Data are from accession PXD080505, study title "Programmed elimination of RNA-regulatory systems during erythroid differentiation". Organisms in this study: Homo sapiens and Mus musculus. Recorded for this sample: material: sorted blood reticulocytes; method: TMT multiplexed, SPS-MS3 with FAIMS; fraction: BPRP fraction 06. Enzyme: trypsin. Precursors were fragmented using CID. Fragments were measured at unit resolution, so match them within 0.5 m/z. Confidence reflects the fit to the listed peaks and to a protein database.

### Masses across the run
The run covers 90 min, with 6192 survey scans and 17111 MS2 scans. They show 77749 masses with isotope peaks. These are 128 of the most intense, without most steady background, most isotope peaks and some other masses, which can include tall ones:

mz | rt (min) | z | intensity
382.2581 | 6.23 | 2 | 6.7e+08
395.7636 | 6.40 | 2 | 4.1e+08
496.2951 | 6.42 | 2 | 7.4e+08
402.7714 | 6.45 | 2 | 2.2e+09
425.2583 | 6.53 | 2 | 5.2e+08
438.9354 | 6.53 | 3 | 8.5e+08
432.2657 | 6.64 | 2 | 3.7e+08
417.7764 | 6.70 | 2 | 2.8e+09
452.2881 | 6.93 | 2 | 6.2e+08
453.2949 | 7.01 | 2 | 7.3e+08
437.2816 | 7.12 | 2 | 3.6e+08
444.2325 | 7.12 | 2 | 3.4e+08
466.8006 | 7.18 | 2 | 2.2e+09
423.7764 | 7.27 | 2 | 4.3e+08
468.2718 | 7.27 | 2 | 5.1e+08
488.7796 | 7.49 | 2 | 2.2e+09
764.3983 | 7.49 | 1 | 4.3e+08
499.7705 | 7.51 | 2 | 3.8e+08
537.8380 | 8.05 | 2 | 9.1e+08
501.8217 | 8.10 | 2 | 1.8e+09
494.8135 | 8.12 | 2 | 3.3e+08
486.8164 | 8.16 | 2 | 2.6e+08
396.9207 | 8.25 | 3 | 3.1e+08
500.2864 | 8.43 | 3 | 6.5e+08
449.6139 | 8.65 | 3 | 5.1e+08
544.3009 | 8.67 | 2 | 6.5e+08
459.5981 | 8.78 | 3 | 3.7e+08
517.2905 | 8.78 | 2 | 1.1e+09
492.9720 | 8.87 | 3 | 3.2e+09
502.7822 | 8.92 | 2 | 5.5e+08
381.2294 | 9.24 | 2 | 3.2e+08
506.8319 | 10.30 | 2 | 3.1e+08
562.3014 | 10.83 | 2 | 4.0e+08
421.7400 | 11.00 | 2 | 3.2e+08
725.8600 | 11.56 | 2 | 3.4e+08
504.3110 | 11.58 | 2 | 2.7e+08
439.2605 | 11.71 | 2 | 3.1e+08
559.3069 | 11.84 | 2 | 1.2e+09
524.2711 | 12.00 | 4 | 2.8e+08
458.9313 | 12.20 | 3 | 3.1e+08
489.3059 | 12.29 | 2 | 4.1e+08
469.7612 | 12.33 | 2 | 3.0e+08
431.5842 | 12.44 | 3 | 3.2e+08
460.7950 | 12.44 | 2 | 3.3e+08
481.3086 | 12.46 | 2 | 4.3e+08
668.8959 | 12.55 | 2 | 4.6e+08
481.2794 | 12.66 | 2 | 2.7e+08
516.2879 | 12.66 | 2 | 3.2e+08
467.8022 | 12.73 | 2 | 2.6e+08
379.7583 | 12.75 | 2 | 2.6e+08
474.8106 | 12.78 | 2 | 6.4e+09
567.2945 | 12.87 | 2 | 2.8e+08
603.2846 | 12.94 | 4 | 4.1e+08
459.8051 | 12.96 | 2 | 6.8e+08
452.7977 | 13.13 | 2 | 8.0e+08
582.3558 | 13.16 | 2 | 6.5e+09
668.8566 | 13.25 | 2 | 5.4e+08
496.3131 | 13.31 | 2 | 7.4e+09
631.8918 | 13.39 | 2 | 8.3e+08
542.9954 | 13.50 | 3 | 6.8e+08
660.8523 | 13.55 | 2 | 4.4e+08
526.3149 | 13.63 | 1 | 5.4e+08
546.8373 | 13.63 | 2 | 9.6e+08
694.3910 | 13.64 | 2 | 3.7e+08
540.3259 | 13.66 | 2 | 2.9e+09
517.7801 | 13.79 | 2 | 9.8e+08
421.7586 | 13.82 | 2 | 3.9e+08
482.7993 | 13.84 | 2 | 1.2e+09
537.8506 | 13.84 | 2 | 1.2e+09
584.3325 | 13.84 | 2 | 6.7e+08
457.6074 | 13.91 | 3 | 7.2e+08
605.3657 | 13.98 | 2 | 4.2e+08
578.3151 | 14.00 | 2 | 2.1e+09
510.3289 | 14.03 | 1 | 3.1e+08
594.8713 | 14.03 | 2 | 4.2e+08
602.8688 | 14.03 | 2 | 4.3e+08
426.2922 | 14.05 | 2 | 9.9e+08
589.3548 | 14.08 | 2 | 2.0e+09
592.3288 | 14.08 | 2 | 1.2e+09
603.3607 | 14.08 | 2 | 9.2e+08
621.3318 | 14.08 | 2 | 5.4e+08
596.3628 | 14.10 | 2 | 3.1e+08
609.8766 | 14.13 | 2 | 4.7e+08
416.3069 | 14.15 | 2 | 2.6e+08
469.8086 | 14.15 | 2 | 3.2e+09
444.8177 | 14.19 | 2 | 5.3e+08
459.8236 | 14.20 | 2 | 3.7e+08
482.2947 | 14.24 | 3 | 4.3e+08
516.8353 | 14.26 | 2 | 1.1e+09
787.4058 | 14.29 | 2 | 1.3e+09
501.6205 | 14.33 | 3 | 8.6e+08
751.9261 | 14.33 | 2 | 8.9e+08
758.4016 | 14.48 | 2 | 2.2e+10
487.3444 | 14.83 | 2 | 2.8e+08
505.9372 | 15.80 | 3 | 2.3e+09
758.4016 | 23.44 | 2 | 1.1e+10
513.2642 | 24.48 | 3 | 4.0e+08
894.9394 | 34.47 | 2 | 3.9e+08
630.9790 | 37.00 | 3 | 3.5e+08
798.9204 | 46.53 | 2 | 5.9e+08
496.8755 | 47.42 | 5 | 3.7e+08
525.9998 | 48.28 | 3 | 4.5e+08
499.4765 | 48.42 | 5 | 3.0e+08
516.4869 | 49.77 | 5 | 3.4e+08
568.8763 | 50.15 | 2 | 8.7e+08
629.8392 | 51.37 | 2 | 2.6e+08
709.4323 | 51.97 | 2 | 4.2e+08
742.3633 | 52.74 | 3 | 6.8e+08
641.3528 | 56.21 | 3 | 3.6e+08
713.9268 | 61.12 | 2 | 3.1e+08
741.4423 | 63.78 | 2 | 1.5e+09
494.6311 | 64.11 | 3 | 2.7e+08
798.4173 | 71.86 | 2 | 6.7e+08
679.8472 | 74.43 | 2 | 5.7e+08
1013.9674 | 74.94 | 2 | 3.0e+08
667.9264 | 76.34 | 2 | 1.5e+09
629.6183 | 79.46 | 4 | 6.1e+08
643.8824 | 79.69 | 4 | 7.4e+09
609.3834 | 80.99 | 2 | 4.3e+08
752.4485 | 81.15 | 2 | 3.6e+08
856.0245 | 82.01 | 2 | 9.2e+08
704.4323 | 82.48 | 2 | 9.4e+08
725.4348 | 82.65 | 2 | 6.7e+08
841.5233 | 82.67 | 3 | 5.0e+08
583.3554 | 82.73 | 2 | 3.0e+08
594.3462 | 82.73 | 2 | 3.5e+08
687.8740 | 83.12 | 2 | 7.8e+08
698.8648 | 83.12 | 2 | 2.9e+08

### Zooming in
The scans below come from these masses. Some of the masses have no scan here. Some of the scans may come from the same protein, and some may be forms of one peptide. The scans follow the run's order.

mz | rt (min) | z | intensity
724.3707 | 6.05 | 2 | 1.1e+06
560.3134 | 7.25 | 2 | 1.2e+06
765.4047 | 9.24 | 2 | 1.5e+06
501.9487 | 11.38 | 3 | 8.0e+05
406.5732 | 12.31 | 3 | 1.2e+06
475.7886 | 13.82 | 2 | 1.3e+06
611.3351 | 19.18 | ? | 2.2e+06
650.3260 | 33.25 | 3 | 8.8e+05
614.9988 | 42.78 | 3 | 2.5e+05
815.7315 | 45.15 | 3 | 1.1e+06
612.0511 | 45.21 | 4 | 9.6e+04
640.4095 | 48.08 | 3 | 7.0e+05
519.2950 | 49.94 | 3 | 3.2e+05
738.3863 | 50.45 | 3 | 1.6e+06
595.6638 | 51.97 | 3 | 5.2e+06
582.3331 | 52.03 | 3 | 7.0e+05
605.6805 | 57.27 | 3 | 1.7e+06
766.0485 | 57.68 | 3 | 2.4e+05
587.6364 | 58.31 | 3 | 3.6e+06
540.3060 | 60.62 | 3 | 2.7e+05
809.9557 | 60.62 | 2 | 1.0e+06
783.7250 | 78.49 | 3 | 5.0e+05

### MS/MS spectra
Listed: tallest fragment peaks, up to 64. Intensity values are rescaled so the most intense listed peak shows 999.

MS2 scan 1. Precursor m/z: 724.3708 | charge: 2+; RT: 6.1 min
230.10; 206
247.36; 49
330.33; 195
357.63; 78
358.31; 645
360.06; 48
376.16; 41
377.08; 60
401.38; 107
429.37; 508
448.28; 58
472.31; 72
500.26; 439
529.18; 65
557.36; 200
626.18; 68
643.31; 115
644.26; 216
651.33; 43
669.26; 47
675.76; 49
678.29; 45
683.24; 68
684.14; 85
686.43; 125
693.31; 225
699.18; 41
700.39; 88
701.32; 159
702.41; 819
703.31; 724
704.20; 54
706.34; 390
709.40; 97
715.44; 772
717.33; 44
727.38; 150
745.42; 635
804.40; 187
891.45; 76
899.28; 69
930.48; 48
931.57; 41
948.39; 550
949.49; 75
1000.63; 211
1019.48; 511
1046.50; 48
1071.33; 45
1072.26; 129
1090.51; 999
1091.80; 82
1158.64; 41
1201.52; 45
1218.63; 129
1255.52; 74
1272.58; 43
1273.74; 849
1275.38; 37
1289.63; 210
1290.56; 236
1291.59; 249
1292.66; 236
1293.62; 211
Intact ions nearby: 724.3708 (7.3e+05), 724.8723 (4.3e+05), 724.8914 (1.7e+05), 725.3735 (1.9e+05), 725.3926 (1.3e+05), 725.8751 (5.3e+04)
Fragment ions: y_3 377.08, y_4 448.28, y_7 703.31, y_8 804.40, y_9 891.45, y_10 948.39, y_11 1019.48, y_12 1090.51, b_1 358.31, b_2 429.37, b_3 500.26, b_4 557.36, b_5 644.26, b_6 745.42, b_9 1000.63, b_11 1158.64, b_12 1273.74, y_3-NH3 360.06, y_7-NH3 686.43, y_10-H2O 930.48, b_5-H2O 626.18, b_6-H2O 727.38, b_12-H2O 1255.52, a_1 330.33, a_2 401.38, a_3 472.31, a_6 717.33, parent-H2O 2+ 715.44, y_7 isotope 704.20, y_10 isotope 949.49
Best candidate: [+229.1629]-QAAGSTPGTASDR
Probability: 0.99
Lower-ranked matches: -
Source protein: RPA-interacting protein (Rpain, Q9CWY9)

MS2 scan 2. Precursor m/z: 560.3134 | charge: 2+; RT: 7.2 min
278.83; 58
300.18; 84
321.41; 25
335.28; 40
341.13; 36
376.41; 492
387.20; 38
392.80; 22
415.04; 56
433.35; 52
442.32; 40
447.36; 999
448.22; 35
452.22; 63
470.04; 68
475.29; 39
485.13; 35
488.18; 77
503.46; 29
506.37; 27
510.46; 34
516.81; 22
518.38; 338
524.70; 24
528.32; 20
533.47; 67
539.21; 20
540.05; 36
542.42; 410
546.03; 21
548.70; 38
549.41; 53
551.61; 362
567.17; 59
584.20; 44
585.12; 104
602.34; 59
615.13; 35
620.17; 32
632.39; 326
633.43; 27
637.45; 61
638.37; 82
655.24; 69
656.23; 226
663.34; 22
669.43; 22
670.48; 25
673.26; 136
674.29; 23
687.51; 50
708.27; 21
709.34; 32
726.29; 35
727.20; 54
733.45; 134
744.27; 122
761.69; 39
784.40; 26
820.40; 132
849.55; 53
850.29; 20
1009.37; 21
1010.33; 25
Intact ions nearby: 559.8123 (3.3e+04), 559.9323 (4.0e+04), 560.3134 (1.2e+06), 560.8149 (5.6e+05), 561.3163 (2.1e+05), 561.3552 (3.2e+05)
Fragment ions: y_1 376.41, y_2 447.36, y_3 518.38, y_4 632.39, y_5 733.45, y_6 820.40, b_3 300.18, b_4 387.20, b_5 488.18, b_6 602.34, b_7 673.26, b_8 744.27, b_6-H2O 584.20, b_6-NH3 585.12, b_7-H2O 655.24, b_7-NH3 656.23, b_8-H2O 726.29, parent-H2O 2+ 551.61, y_2 isotope 448.22, y_4 isotope 633.43, b_7 isotope 674.29
Best candidate: LGESTNAAK[+229.1629]
Probability: 0.99
Lower-ranked matches: -
Source protein: Sideroflexin-1 (Sfxn1, Q99JR1)

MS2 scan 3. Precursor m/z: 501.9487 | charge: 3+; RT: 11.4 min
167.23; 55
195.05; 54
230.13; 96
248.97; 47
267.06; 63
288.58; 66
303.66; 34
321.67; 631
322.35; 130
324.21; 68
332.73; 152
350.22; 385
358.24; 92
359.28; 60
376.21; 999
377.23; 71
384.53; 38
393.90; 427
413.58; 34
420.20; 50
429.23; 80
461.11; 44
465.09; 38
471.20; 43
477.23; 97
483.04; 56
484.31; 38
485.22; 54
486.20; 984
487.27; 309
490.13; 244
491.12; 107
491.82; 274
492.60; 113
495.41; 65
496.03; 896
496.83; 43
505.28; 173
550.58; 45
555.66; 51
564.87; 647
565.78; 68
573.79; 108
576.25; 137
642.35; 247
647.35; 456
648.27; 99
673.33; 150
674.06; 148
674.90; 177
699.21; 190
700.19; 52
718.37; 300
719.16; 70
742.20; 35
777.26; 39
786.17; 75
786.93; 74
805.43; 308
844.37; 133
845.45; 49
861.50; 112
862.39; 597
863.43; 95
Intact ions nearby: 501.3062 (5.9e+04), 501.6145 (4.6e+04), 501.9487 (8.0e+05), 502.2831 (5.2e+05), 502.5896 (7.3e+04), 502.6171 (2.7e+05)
Fragment ions: y_1 376.21, y_3 642.35, y_3 2+ 321.67, y_4 2+ 350.22, y_5 2+ 393.90, y_6 2+ 429.23, y_9 2+ 573.79, b_1 358.24, b_3 576.25, b_4 647.35, b_5 718.37, b_6 805.43, b_7 862.39, b_9 2+ 564.87, b_7-H2O 844.37, a_2 477.23, y_2 or b_2 505.28, parent-H2O 3+ 496.03, y_1 isotope 377.23, b_4 isotope 648.27, b_7 isotope 863.43
Best candidate: [+229.1629]-QFAAASGHEK[+229.1629]
Probability: 0.99
Lower-ranked matches: -
Source protein: Intersectin-2 (Itsn2, Q9Z0R6)

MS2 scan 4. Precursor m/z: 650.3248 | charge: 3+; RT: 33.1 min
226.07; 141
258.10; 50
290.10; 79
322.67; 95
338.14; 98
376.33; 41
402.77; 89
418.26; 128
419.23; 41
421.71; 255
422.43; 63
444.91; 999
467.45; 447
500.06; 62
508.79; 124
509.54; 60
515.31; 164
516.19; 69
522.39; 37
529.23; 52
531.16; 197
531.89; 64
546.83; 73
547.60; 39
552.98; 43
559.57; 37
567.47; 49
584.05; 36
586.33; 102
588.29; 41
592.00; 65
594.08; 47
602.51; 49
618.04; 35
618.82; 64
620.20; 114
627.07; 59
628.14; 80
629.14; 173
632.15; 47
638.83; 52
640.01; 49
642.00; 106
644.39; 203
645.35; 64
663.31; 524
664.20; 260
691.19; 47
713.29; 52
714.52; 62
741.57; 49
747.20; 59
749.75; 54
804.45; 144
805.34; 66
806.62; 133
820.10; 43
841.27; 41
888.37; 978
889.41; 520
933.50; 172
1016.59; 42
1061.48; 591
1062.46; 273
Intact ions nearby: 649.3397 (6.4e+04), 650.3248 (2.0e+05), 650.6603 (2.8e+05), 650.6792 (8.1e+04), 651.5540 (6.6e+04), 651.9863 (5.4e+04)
Fragment ions: y_2 338.14, y_3 2+ 226.07, y_5 663.31, y_7 2+ 444.91, y_8 1016.59, y_8 2+ 508.79, b_3 515.31, b_4 644.39, b_4 2+ 322.67, b_5 804.45, b_5 2+ 402.77, b_6 933.50, b_6 2+ 467.45, b_7 1061.48, b_7 2+ 531.16, b_12 2+ 806.62, y_7 or b_13 2+ 888.37, b_3 isotope 516.19, y_5 isotope 664.20, b_5 isotope 805.34, b_7 isotope 1062.46
Best candidate: [+229.1629]-ATIEC[+57.0215]EQPQPDLYR
Probability: 0.99
Lower-ranked matches: -
Source protein: Phospholipid-transporting ATPase 11C (Atp11c, Q9QZW0)

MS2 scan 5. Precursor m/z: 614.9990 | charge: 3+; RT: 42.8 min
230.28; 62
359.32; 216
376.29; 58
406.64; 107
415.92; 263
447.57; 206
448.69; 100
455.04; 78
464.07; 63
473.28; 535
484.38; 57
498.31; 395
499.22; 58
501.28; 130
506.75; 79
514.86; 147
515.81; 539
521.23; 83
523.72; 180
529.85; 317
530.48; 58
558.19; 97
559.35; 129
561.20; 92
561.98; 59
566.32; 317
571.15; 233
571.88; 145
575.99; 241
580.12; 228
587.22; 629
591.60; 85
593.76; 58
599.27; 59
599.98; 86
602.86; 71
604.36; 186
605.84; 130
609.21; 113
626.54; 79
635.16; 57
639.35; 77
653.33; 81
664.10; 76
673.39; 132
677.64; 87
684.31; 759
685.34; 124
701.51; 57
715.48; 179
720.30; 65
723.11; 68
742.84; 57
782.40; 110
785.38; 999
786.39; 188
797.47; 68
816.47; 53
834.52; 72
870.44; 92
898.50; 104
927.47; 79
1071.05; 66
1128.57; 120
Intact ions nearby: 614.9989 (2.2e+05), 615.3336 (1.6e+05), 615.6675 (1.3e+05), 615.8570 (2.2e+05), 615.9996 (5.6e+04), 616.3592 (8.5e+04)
Fragment ions: y_4 498.31, y_6 684.31, y_7 785.38, y_8 898.50, y_10 1128.57, b_4 715.48, b_5 2+ 415.92, b_6 2+ 473.28, b_7 2+ 529.85, b_8 2+ 580.12, b_10 2+ 673.39, b_6-H2O 927.47, b_9-H2O 2+ 599.98, y_4 isotope 499.22, y_6 isotope 685.34, y_7 isotope 786.39
Best candidate: EPMK[+229.1629]DDITGEPLIR
Probability: 0.99
Lower-ranked matches: -
Source protein: Adenylate kinase 2, mitochondrial (Ak2, Q9WTP6)

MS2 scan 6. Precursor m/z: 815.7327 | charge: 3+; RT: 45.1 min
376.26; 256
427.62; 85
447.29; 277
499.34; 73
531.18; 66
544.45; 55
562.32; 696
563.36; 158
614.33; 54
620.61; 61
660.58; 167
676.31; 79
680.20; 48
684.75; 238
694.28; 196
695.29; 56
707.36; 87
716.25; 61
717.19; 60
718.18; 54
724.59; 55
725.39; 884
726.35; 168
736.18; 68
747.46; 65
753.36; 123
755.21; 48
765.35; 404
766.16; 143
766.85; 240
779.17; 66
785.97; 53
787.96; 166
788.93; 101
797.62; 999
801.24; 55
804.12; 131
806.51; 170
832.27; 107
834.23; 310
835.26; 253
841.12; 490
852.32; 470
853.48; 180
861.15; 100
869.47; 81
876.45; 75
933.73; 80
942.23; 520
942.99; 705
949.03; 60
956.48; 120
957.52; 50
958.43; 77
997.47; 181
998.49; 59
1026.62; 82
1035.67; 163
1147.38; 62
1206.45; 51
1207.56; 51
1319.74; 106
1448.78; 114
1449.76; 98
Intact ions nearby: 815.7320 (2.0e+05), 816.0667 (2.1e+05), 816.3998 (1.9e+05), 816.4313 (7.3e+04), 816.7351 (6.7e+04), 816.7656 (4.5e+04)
Fragment ions: y_1 376.26, y_2 447.29, y_3 562.32, y_4 725.39, y_5 853.48, y_7 997.47, y_7 2+ 499.34, y_10 2+ 684.75, y_12 2+ 797.62, y_13 2+ 841.12, y_14 2+ 876.45, y_15 2+ 958.43, b_6 694.28, b_7 765.35, b_8 852.32, b_11 1206.45, b_12 1319.74, b_12 2+ 660.58, b_13 1448.78, b_14 2+ 753.36, b_16 2+ 861.15, b_17 2+ 942.23, b_19 2+ 1035.67, y_4-H2O 707.36, y_15-H2O 2+ 949.03, b_6-H2O 676.31, b_15-H2O 2+ 787.96, b_19-H2O 2+ 1026.62, y_3 isotope 563.36, b_6 isotope 695.29, y_4 isotope 726.35, b_7 isotope 766.16, y_7 isotope 998.49, b_13 isotope 1449.76
Best candidate: VGTC[+57.0215]LYASPEQLEGSQYDAK[+229.1629]
Probability: 0.99
Lower-ranked matches: -
Source protein: Eukaryotic translation initiation factor 2-alpha kinase 1 (Eif2ak1, Q9Z2R9)

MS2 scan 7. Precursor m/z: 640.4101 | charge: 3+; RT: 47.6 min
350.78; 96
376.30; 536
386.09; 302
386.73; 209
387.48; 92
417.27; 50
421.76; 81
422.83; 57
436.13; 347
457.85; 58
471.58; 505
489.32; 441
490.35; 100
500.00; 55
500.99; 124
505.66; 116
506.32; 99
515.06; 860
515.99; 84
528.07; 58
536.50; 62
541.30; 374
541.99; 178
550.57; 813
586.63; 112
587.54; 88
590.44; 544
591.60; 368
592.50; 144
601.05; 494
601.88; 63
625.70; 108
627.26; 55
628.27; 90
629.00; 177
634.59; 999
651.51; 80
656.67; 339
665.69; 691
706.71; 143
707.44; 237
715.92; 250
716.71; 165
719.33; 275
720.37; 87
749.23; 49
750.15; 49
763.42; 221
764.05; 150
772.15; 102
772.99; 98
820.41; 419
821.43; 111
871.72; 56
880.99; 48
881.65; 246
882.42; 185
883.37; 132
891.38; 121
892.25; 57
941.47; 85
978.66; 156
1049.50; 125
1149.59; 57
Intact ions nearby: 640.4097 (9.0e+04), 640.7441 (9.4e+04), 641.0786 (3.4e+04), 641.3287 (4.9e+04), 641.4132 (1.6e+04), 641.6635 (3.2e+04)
Fragment ions: y_1 376.30, y_2 489.32, y_3 590.44, y_4 719.33, y_5 820.41, y_6 891.38, y_7 978.66, y_8 1049.50, b_2 2+ 350.78, b_4 2+ 436.13, b_5 941.47, b_5 2+ 471.58, b_6 2+ 515.06, b_7 2+ 550.57, b_8 2+ 601.05, b_9 2+ 665.69, b_10 2+ 715.92, b_7-H2O 2+ 541.30, b_11-H2O 2+ 763.42, parent-H2O 3+ 634.59, y_2 isotope 490.35, y_4 isotope 720.37, y_5 isotope 821.43, y_6 isotope 892.25
Best candidate: [+229.1629]-K[+229.1629]LAVASATETLK[+229.1629]
Probability: 0.99
Lower-ranked matches: -
Source protein: DnaJ heat shock protein family (Hsp40) member C13 (Dnajc13, D4AFX7)

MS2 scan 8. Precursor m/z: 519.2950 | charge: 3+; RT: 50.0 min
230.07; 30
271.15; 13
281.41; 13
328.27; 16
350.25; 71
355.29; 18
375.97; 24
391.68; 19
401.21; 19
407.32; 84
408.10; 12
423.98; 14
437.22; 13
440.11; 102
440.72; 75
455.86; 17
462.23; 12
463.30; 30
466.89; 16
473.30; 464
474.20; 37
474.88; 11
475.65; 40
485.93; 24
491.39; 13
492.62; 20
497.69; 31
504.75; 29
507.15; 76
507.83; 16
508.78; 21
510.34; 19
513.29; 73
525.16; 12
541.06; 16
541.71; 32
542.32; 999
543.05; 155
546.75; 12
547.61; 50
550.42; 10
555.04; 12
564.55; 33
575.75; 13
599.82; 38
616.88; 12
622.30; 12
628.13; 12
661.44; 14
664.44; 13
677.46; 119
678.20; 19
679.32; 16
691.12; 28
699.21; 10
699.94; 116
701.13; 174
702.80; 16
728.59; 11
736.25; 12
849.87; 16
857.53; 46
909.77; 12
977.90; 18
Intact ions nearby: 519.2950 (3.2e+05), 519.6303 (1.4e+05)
Fragment ions: nothing assigned
Best candidate: no peptide assigned

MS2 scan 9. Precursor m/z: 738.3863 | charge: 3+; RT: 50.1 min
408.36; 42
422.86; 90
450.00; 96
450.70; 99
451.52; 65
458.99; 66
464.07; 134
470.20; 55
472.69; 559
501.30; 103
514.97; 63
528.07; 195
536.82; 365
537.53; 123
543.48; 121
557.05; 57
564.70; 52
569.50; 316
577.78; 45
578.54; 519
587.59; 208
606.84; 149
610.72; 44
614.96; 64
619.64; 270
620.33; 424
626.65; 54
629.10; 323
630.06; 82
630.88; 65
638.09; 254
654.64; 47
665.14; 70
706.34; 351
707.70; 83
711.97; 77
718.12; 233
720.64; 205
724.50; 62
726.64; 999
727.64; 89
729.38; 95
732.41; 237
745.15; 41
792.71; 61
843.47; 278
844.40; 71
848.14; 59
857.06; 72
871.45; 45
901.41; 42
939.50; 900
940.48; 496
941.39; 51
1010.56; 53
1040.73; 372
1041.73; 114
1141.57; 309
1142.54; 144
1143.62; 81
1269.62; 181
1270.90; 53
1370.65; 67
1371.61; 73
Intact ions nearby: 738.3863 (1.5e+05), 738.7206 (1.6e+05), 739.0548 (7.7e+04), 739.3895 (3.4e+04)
Fragment ions: y_3 501.30, y_5 729.38, y_7 939.50, y_7 2+ 470.20, y_8 1040.73, y_9 1141.57, y_10 1269.62, y_11 1370.65, y_14 2+ 871.45, b_3 543.48, b_4 706.34, b_5 843.47, b_6 2+ 472.69, b_7 2+ 536.82, b_8 2+ 587.59, b_9 2+ 638.09, b_10 1371.61, b_12 2+ 792.71, b_13 2+ 857.06, b_8-H2O 2+ 578.54, b_13-H2O 2+ 848.14, parent-H2O 3+ 732.41, b_5 isotope 844.40, y_7 isotope 940.48, y_8 isotope 1041.73, y_9 isotope 1142.54
Best candidate: [+229.1629]-LEAYHTQTTPLVEYYR
Probability: 0.99
Lower-ranked matches: -
Source protein: Adenylate kinase 2, mitochondrial (Ak2, Q9WTP6)

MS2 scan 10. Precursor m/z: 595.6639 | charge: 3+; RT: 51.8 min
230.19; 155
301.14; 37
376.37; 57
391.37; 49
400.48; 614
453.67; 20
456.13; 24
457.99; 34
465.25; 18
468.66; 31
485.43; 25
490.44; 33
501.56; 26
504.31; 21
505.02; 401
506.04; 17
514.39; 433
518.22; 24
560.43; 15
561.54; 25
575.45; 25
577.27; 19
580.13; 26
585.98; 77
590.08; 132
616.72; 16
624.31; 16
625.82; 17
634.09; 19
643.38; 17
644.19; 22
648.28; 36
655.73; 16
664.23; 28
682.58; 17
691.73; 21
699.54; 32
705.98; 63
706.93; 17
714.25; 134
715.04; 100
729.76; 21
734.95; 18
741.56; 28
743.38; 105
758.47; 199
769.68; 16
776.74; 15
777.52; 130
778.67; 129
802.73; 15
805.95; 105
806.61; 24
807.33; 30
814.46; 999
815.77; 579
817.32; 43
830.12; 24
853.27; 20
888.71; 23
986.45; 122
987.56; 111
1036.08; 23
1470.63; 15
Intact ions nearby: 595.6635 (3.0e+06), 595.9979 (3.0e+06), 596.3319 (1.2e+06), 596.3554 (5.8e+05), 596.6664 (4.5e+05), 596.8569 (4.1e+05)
Fragment ions: y_1 376.37, y_2 490.44, y_5 777.52, y_6 2+ 457.99, y_7 2+ 514.39, y_10 2+ 699.54, y_11 2+ 743.38, b_1 301.14, b_5 758.47, b_7 2+ 505.02, b_8 2+ 561.54, parent-H2O 3+ 590.08
Best candidate: [+229.1629]-ASLQELDLSSNK[+229.1629] with a sodium ion in place of a proton (+21.982 Da) (unlocalised)
Probability: 0.90
Lower-ranked matches: -
Source protein: Ribonuclease inhibitor (Rnh1, Q91VI7)

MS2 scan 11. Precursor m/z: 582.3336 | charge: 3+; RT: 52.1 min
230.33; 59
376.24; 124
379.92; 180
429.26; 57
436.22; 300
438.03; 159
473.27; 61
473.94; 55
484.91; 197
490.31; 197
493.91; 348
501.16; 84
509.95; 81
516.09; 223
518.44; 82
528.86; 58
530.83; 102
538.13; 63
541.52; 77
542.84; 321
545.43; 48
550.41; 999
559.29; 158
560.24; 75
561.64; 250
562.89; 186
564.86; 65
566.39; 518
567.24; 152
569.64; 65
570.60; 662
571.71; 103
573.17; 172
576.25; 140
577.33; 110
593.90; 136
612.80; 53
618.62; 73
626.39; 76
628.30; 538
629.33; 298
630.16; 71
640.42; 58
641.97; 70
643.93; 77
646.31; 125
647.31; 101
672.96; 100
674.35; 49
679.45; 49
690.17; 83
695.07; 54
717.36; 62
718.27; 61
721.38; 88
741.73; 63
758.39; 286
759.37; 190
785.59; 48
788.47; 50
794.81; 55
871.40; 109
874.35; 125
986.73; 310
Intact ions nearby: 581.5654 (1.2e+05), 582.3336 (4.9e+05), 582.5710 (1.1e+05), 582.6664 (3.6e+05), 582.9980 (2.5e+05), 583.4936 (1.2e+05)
Against scan 10, this peptide measures about 39.99 Da lighter. Shared peaks include that scan's b_5, y_1 and y_2. Moved by the same mass, divided by the ion's charge: that scan's y_6 2+ to 438.03, y_10 2+ to 679.45.
Fragment ions: y_1 376.24, y_2 490.31, y_3 559.29, y_4 646.31, y_5 759.37, y_6 874.35, y_6 2+ 438.03, y_10 2+ 679.45, b_3 501.16, b_5 758.39, b_6 871.40, b_6 2+ 436.22, b_7 2+ 493.91, b_8 2+ 550.41, b_9 2+ 593.90, b_10 2+ 628.30, b_7-H2O 2+ 484.91, parent-H2O 3+ 576.25, y_3 isotope 560.24
Best candidate: [+229.1629]-ASLQELDLSS[-18.0106]NK[+229.1629]
Probability: 0.80
Lower-ranked matches: [+229.1629]-ASLQELDLS[-18.0106]SNK[+229.1629] (0.10)
Source protein: Ribonuclease inhibitor (Rnh1, Q91VI7)

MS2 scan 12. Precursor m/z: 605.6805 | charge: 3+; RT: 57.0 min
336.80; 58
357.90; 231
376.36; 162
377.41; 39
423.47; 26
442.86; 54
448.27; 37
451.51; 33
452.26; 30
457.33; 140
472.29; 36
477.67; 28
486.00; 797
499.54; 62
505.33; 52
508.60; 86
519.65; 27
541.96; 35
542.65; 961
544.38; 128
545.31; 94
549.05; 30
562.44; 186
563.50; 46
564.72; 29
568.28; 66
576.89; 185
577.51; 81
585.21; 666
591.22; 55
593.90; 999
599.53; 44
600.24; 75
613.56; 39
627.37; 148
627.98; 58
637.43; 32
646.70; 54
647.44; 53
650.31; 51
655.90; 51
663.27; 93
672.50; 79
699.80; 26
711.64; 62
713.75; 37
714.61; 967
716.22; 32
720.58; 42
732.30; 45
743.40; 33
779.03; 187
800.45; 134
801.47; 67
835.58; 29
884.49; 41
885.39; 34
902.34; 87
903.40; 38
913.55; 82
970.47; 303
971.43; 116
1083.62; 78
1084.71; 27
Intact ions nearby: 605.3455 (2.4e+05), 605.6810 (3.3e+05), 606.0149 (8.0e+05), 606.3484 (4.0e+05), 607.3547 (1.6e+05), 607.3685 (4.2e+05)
Fragment ions: y_1 376.36, y_2 505.33, y_3 562.44, y_4 663.27, y_5 732.30, y_6 2+ 423.47, y_7 902.34, y_8 2+ 508.60, b_2 472.29, b_5 800.45, b_6 913.55, b_6 2+ 457.33, b_7 970.47, b_7 2+ 486.00, b_8 1083.62, b_8 2+ 542.65, b_9 2+ 576.89, b_10 2+ 627.37, y_3-H2O 544.38, y_1 isotope 377.41, y_3 isotope 563.50, b_5 isotope 801.47, y_7 isotope 903.40, b_7 isotope 971.43, b_8 isotope 1084.71
Best candidate: [+229.1629]-ELAEQLGLS[-18.0106]TGEK[+229.1629]
Probability: 0.90
Lower-ranked matches: -
Source protein: Eukaryotic translation initiation factor 3 subunit G (Eif3g, Q9Z1D1)

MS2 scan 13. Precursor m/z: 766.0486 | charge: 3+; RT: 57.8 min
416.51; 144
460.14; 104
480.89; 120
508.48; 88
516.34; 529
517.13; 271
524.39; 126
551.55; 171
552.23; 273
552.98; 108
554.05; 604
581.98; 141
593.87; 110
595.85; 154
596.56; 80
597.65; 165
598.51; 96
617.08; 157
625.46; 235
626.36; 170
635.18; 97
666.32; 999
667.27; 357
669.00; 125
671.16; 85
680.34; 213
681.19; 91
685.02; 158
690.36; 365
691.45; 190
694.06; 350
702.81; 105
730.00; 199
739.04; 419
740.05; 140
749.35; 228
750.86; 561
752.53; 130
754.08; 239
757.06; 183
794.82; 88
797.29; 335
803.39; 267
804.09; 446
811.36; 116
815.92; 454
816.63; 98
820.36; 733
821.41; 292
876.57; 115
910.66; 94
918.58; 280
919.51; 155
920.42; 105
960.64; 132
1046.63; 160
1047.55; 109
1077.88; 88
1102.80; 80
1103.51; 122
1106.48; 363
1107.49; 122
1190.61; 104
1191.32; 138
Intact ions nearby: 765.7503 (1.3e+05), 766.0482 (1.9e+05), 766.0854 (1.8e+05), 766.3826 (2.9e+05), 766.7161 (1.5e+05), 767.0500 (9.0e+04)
Fragment ions: y_5 666.32, y_6 797.29, y_9 1106.48, y_9 2+ 554.05, y_12 2+ 690.36, y_13 2+ 739.04, b_5 749.35, b_6 820.36, b_9 1103.51, b_10 1190.61, b_10 2+ 595.85, b_12 2+ 694.06, b_13 2+ 750.86, b_14 2+ 815.92, b_9 2+ or y_4-NH3 552.23, y_5 isotope 667.27, b_6 isotope 821.41, y_9 isotope 1107.49
Best candidate: [+229.1629]-PSTAYAPEGSPVLMPAYC[+57.0215]R
Probability: 0.99
Lower-ranked matches: -
Source protein: Oxaloacetate tautomerase FAHD1, mitochondrial (Fahd1, Q8R0F8)

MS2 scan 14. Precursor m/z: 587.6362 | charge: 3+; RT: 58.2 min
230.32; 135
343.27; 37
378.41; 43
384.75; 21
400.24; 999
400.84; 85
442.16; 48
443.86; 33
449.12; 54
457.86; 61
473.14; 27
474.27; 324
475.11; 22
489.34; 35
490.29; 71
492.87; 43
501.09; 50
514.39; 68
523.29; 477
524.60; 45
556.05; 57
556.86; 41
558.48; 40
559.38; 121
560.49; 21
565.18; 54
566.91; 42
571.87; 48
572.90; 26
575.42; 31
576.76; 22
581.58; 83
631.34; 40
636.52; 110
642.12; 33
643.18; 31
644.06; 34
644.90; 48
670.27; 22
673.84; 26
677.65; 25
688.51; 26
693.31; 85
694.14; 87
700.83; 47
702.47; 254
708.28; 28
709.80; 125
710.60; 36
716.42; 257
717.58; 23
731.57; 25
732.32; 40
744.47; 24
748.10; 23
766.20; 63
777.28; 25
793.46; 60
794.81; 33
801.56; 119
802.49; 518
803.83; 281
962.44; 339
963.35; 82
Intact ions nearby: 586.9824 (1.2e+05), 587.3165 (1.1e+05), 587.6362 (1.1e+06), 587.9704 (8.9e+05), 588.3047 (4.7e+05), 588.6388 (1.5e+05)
Fragment ions: y_2 490.29, y_5 2+ 400.24, y_6 2+ 457.86, y_7 2+ 523.29, y_10 2+ 709.80, b_1 343.27, b_2 474.27, b_4 716.42, b_6 962.44, b_9 2+ 636.52, b_10 2+ 693.31, a_3 559.38, parent-H2O 3+ 581.58, b_2 isotope 475.11, b_4 isotope 717.58, b_6 isotope 963.35
Best candidate: [+229.1629]-LMIEMDGTENK[+229.1629] plus a sodium ion in place of a proton (+21.982 Da), site not determined
Probability: 0.90
Lower-ranked matches: -
Source protein: Alpha-enolase (Eno1, P17182)

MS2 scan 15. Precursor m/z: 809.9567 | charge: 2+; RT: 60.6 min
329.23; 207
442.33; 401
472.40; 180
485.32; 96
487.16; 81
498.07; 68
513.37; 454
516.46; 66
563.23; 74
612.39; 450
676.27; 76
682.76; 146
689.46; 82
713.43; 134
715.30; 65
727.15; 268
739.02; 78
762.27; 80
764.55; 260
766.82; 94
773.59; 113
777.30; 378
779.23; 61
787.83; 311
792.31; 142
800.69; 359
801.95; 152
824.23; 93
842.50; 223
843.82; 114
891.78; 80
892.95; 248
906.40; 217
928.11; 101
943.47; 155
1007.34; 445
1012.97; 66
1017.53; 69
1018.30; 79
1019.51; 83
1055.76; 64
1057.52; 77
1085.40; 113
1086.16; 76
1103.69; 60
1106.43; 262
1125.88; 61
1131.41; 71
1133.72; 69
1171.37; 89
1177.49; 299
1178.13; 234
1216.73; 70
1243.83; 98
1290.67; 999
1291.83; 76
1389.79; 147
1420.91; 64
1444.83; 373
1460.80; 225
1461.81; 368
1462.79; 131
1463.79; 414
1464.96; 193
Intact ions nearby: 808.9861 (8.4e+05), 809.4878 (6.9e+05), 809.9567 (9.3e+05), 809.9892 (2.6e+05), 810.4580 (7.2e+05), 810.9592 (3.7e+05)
Fragment ions: y_4 516.46, y_5 676.27, y_6 777.30, y_7 906.40, y_8 1007.34, y_9 1106.43, y_10 1177.49, y_11 1290.67, b_1 329.23, b_2 442.33, b_3 513.37, b_4 612.39, b_5 713.43, b_6 842.50, b_7 943.47, b_8 1103.69, b_9 1216.73, b_11 1444.83, a_3 485.32, parent-H2O 2+ 800.69, y_11 isotope 1291.83
Best candidate: [+229.1629]-VLAVTETC[+57.0215]LVER
Probability: 0.99
Lower-ranked matches: -
Source protein: DnaJ heat shock protein family (Hsp40) member C13 (Dnajc13, D4AFX7)

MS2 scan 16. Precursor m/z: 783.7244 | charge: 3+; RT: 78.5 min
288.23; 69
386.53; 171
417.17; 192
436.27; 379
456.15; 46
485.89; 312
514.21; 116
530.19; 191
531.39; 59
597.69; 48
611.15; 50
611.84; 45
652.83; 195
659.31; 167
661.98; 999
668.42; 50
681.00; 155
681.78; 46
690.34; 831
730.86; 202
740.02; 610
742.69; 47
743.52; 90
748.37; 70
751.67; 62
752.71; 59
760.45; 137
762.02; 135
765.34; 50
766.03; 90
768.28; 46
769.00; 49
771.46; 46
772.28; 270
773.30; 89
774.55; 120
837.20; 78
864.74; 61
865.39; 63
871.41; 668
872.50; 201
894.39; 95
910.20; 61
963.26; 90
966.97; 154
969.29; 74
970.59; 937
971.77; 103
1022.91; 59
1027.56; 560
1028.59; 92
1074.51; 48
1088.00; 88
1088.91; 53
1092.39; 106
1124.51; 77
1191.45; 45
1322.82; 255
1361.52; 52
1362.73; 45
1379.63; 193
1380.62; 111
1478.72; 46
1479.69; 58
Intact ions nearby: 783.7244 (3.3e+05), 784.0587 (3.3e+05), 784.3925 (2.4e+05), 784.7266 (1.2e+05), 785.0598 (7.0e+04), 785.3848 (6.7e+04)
Fragment ions: y_2 288.23, y_3 417.17, y_4 530.19, y_7 894.39, y_11 2+ 661.98, y_12 1379.63, y_12 2+ 690.34, y_13 1478.72, y_13 2+ 740.02, y_16 2+ 910.20, b_4 659.31, b_5 772.28, b_6 871.41, b_6 2+ 436.27, b_7 970.59, b_7 2+ 485.89, b_8 1027.56, b_16 2+ 966.97, b_18 2+ 1088.00, y_11-H2O 2+ 652.83, y_12-H2O 1361.52, y_13-H2O 2+ 730.86, b_8 2+ or b_3-NH3 514.21, y_11 or b_11-H2O 1322.82, b_5 isotope 773.30, b_6 isotope 872.50, b_7 isotope 971.77, b_8 isotope 1028.59, y_12 isotope 1380.62
Best candidate: [+229.1629]-EGDQLVVGPTDDGC[+57.0215]FLELR
Probability: 0.99
Lower-ranked matches: -
Source protein: GTP-binding protein 2 (Gtpbp2, Q3UJK4)

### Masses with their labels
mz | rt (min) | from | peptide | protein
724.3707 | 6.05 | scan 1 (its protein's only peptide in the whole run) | [+229.1629]-QAAGSTPGTASDR | Rpain (rests on one peptide)
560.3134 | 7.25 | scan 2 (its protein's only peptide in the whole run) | LGESTNAAK[+229.1629] | Sfxn1 (rests on one peptide)
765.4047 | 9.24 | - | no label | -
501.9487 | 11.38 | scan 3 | [+229.1629]-QFAAASGHEK[+229.1629] | Itsn2
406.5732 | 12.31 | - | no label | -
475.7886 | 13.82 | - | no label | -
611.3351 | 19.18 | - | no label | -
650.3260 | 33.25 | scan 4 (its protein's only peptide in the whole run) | [+229.1629]-ATIEC[+57.0215]EQPQPDLYR | Atp11c (rests on one peptide)
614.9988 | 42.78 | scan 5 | EPMK[+229.1629]DDITGEPLIR | Ak2
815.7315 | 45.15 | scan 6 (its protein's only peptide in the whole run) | VGTC[+57.0215]LYASPEQLEGSQYDAK[+229.1629] | Eif2ak1 (rests on one peptide)
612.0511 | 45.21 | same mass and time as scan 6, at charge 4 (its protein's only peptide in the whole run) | VGTC[+57.0215]LYASPEQLEGSQYDAK[+229.1629] | Eif2ak1 (rests on one peptide)
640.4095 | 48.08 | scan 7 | [+229.1629]-K[+229.1629]LAVASATETLK[+229.1629] | Dnajc13
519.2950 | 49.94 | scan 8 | no label | -
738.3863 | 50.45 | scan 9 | [+229.1629]-LEAYHTQTTPLVEYYR | Ak2
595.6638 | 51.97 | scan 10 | [+229.1629]-ASLQELDLSSNK[+229.1629] with a sodium ion in place of a proton (+21.982 Da); the site is not settled | Rnh1
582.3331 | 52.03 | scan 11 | [+229.1629]-ASLQELDLSS[-18.0106]NK[+229.1629] (site uncertain) | Rnh1
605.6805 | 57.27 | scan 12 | [+229.1629]-ELAEQLGLS[-18.0106]TGEK[+229.1629] | Eif3g
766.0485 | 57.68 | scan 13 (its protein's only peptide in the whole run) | [+229.1629]-PSTAYAPEGSPVLMPAYC[+57.0215]R | Fahd1 (rests on one peptide)
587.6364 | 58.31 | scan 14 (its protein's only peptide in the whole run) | [+229.1629]-LMIEMDGTENK[+229.1629] and a sodium ion in place of a proton (+21.982 Da), position not fixed by the fragments | Eno1 (rests on one peptide)
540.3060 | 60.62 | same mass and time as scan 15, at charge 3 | [+229.1629]-VLAVTETC[+57.0215]LVER | Dnajc13
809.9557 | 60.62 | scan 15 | [+229.1629]-VLAVTETC[+57.0215]LVER | Dnajc13
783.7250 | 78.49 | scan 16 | [+229.1629]-EGDQLVVGPTDDGC[+57.0215]FLELR | Gtpbp2

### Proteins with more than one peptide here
- Scans 5 and 9: 2 peptides of Adenylate kinase 2, mitochondrial (Ak2, Q9WTP6). These scans cover residues 161-174 and 187-202 of its 239 residues.
- Scans 7 and 15: 2 peptides of DnaJ heat shock protein family (Hsp40) member C13 (Dnajc13, D4AFX7). These scans cover residues 254-265 and 1625-1636 of its 2248 residues.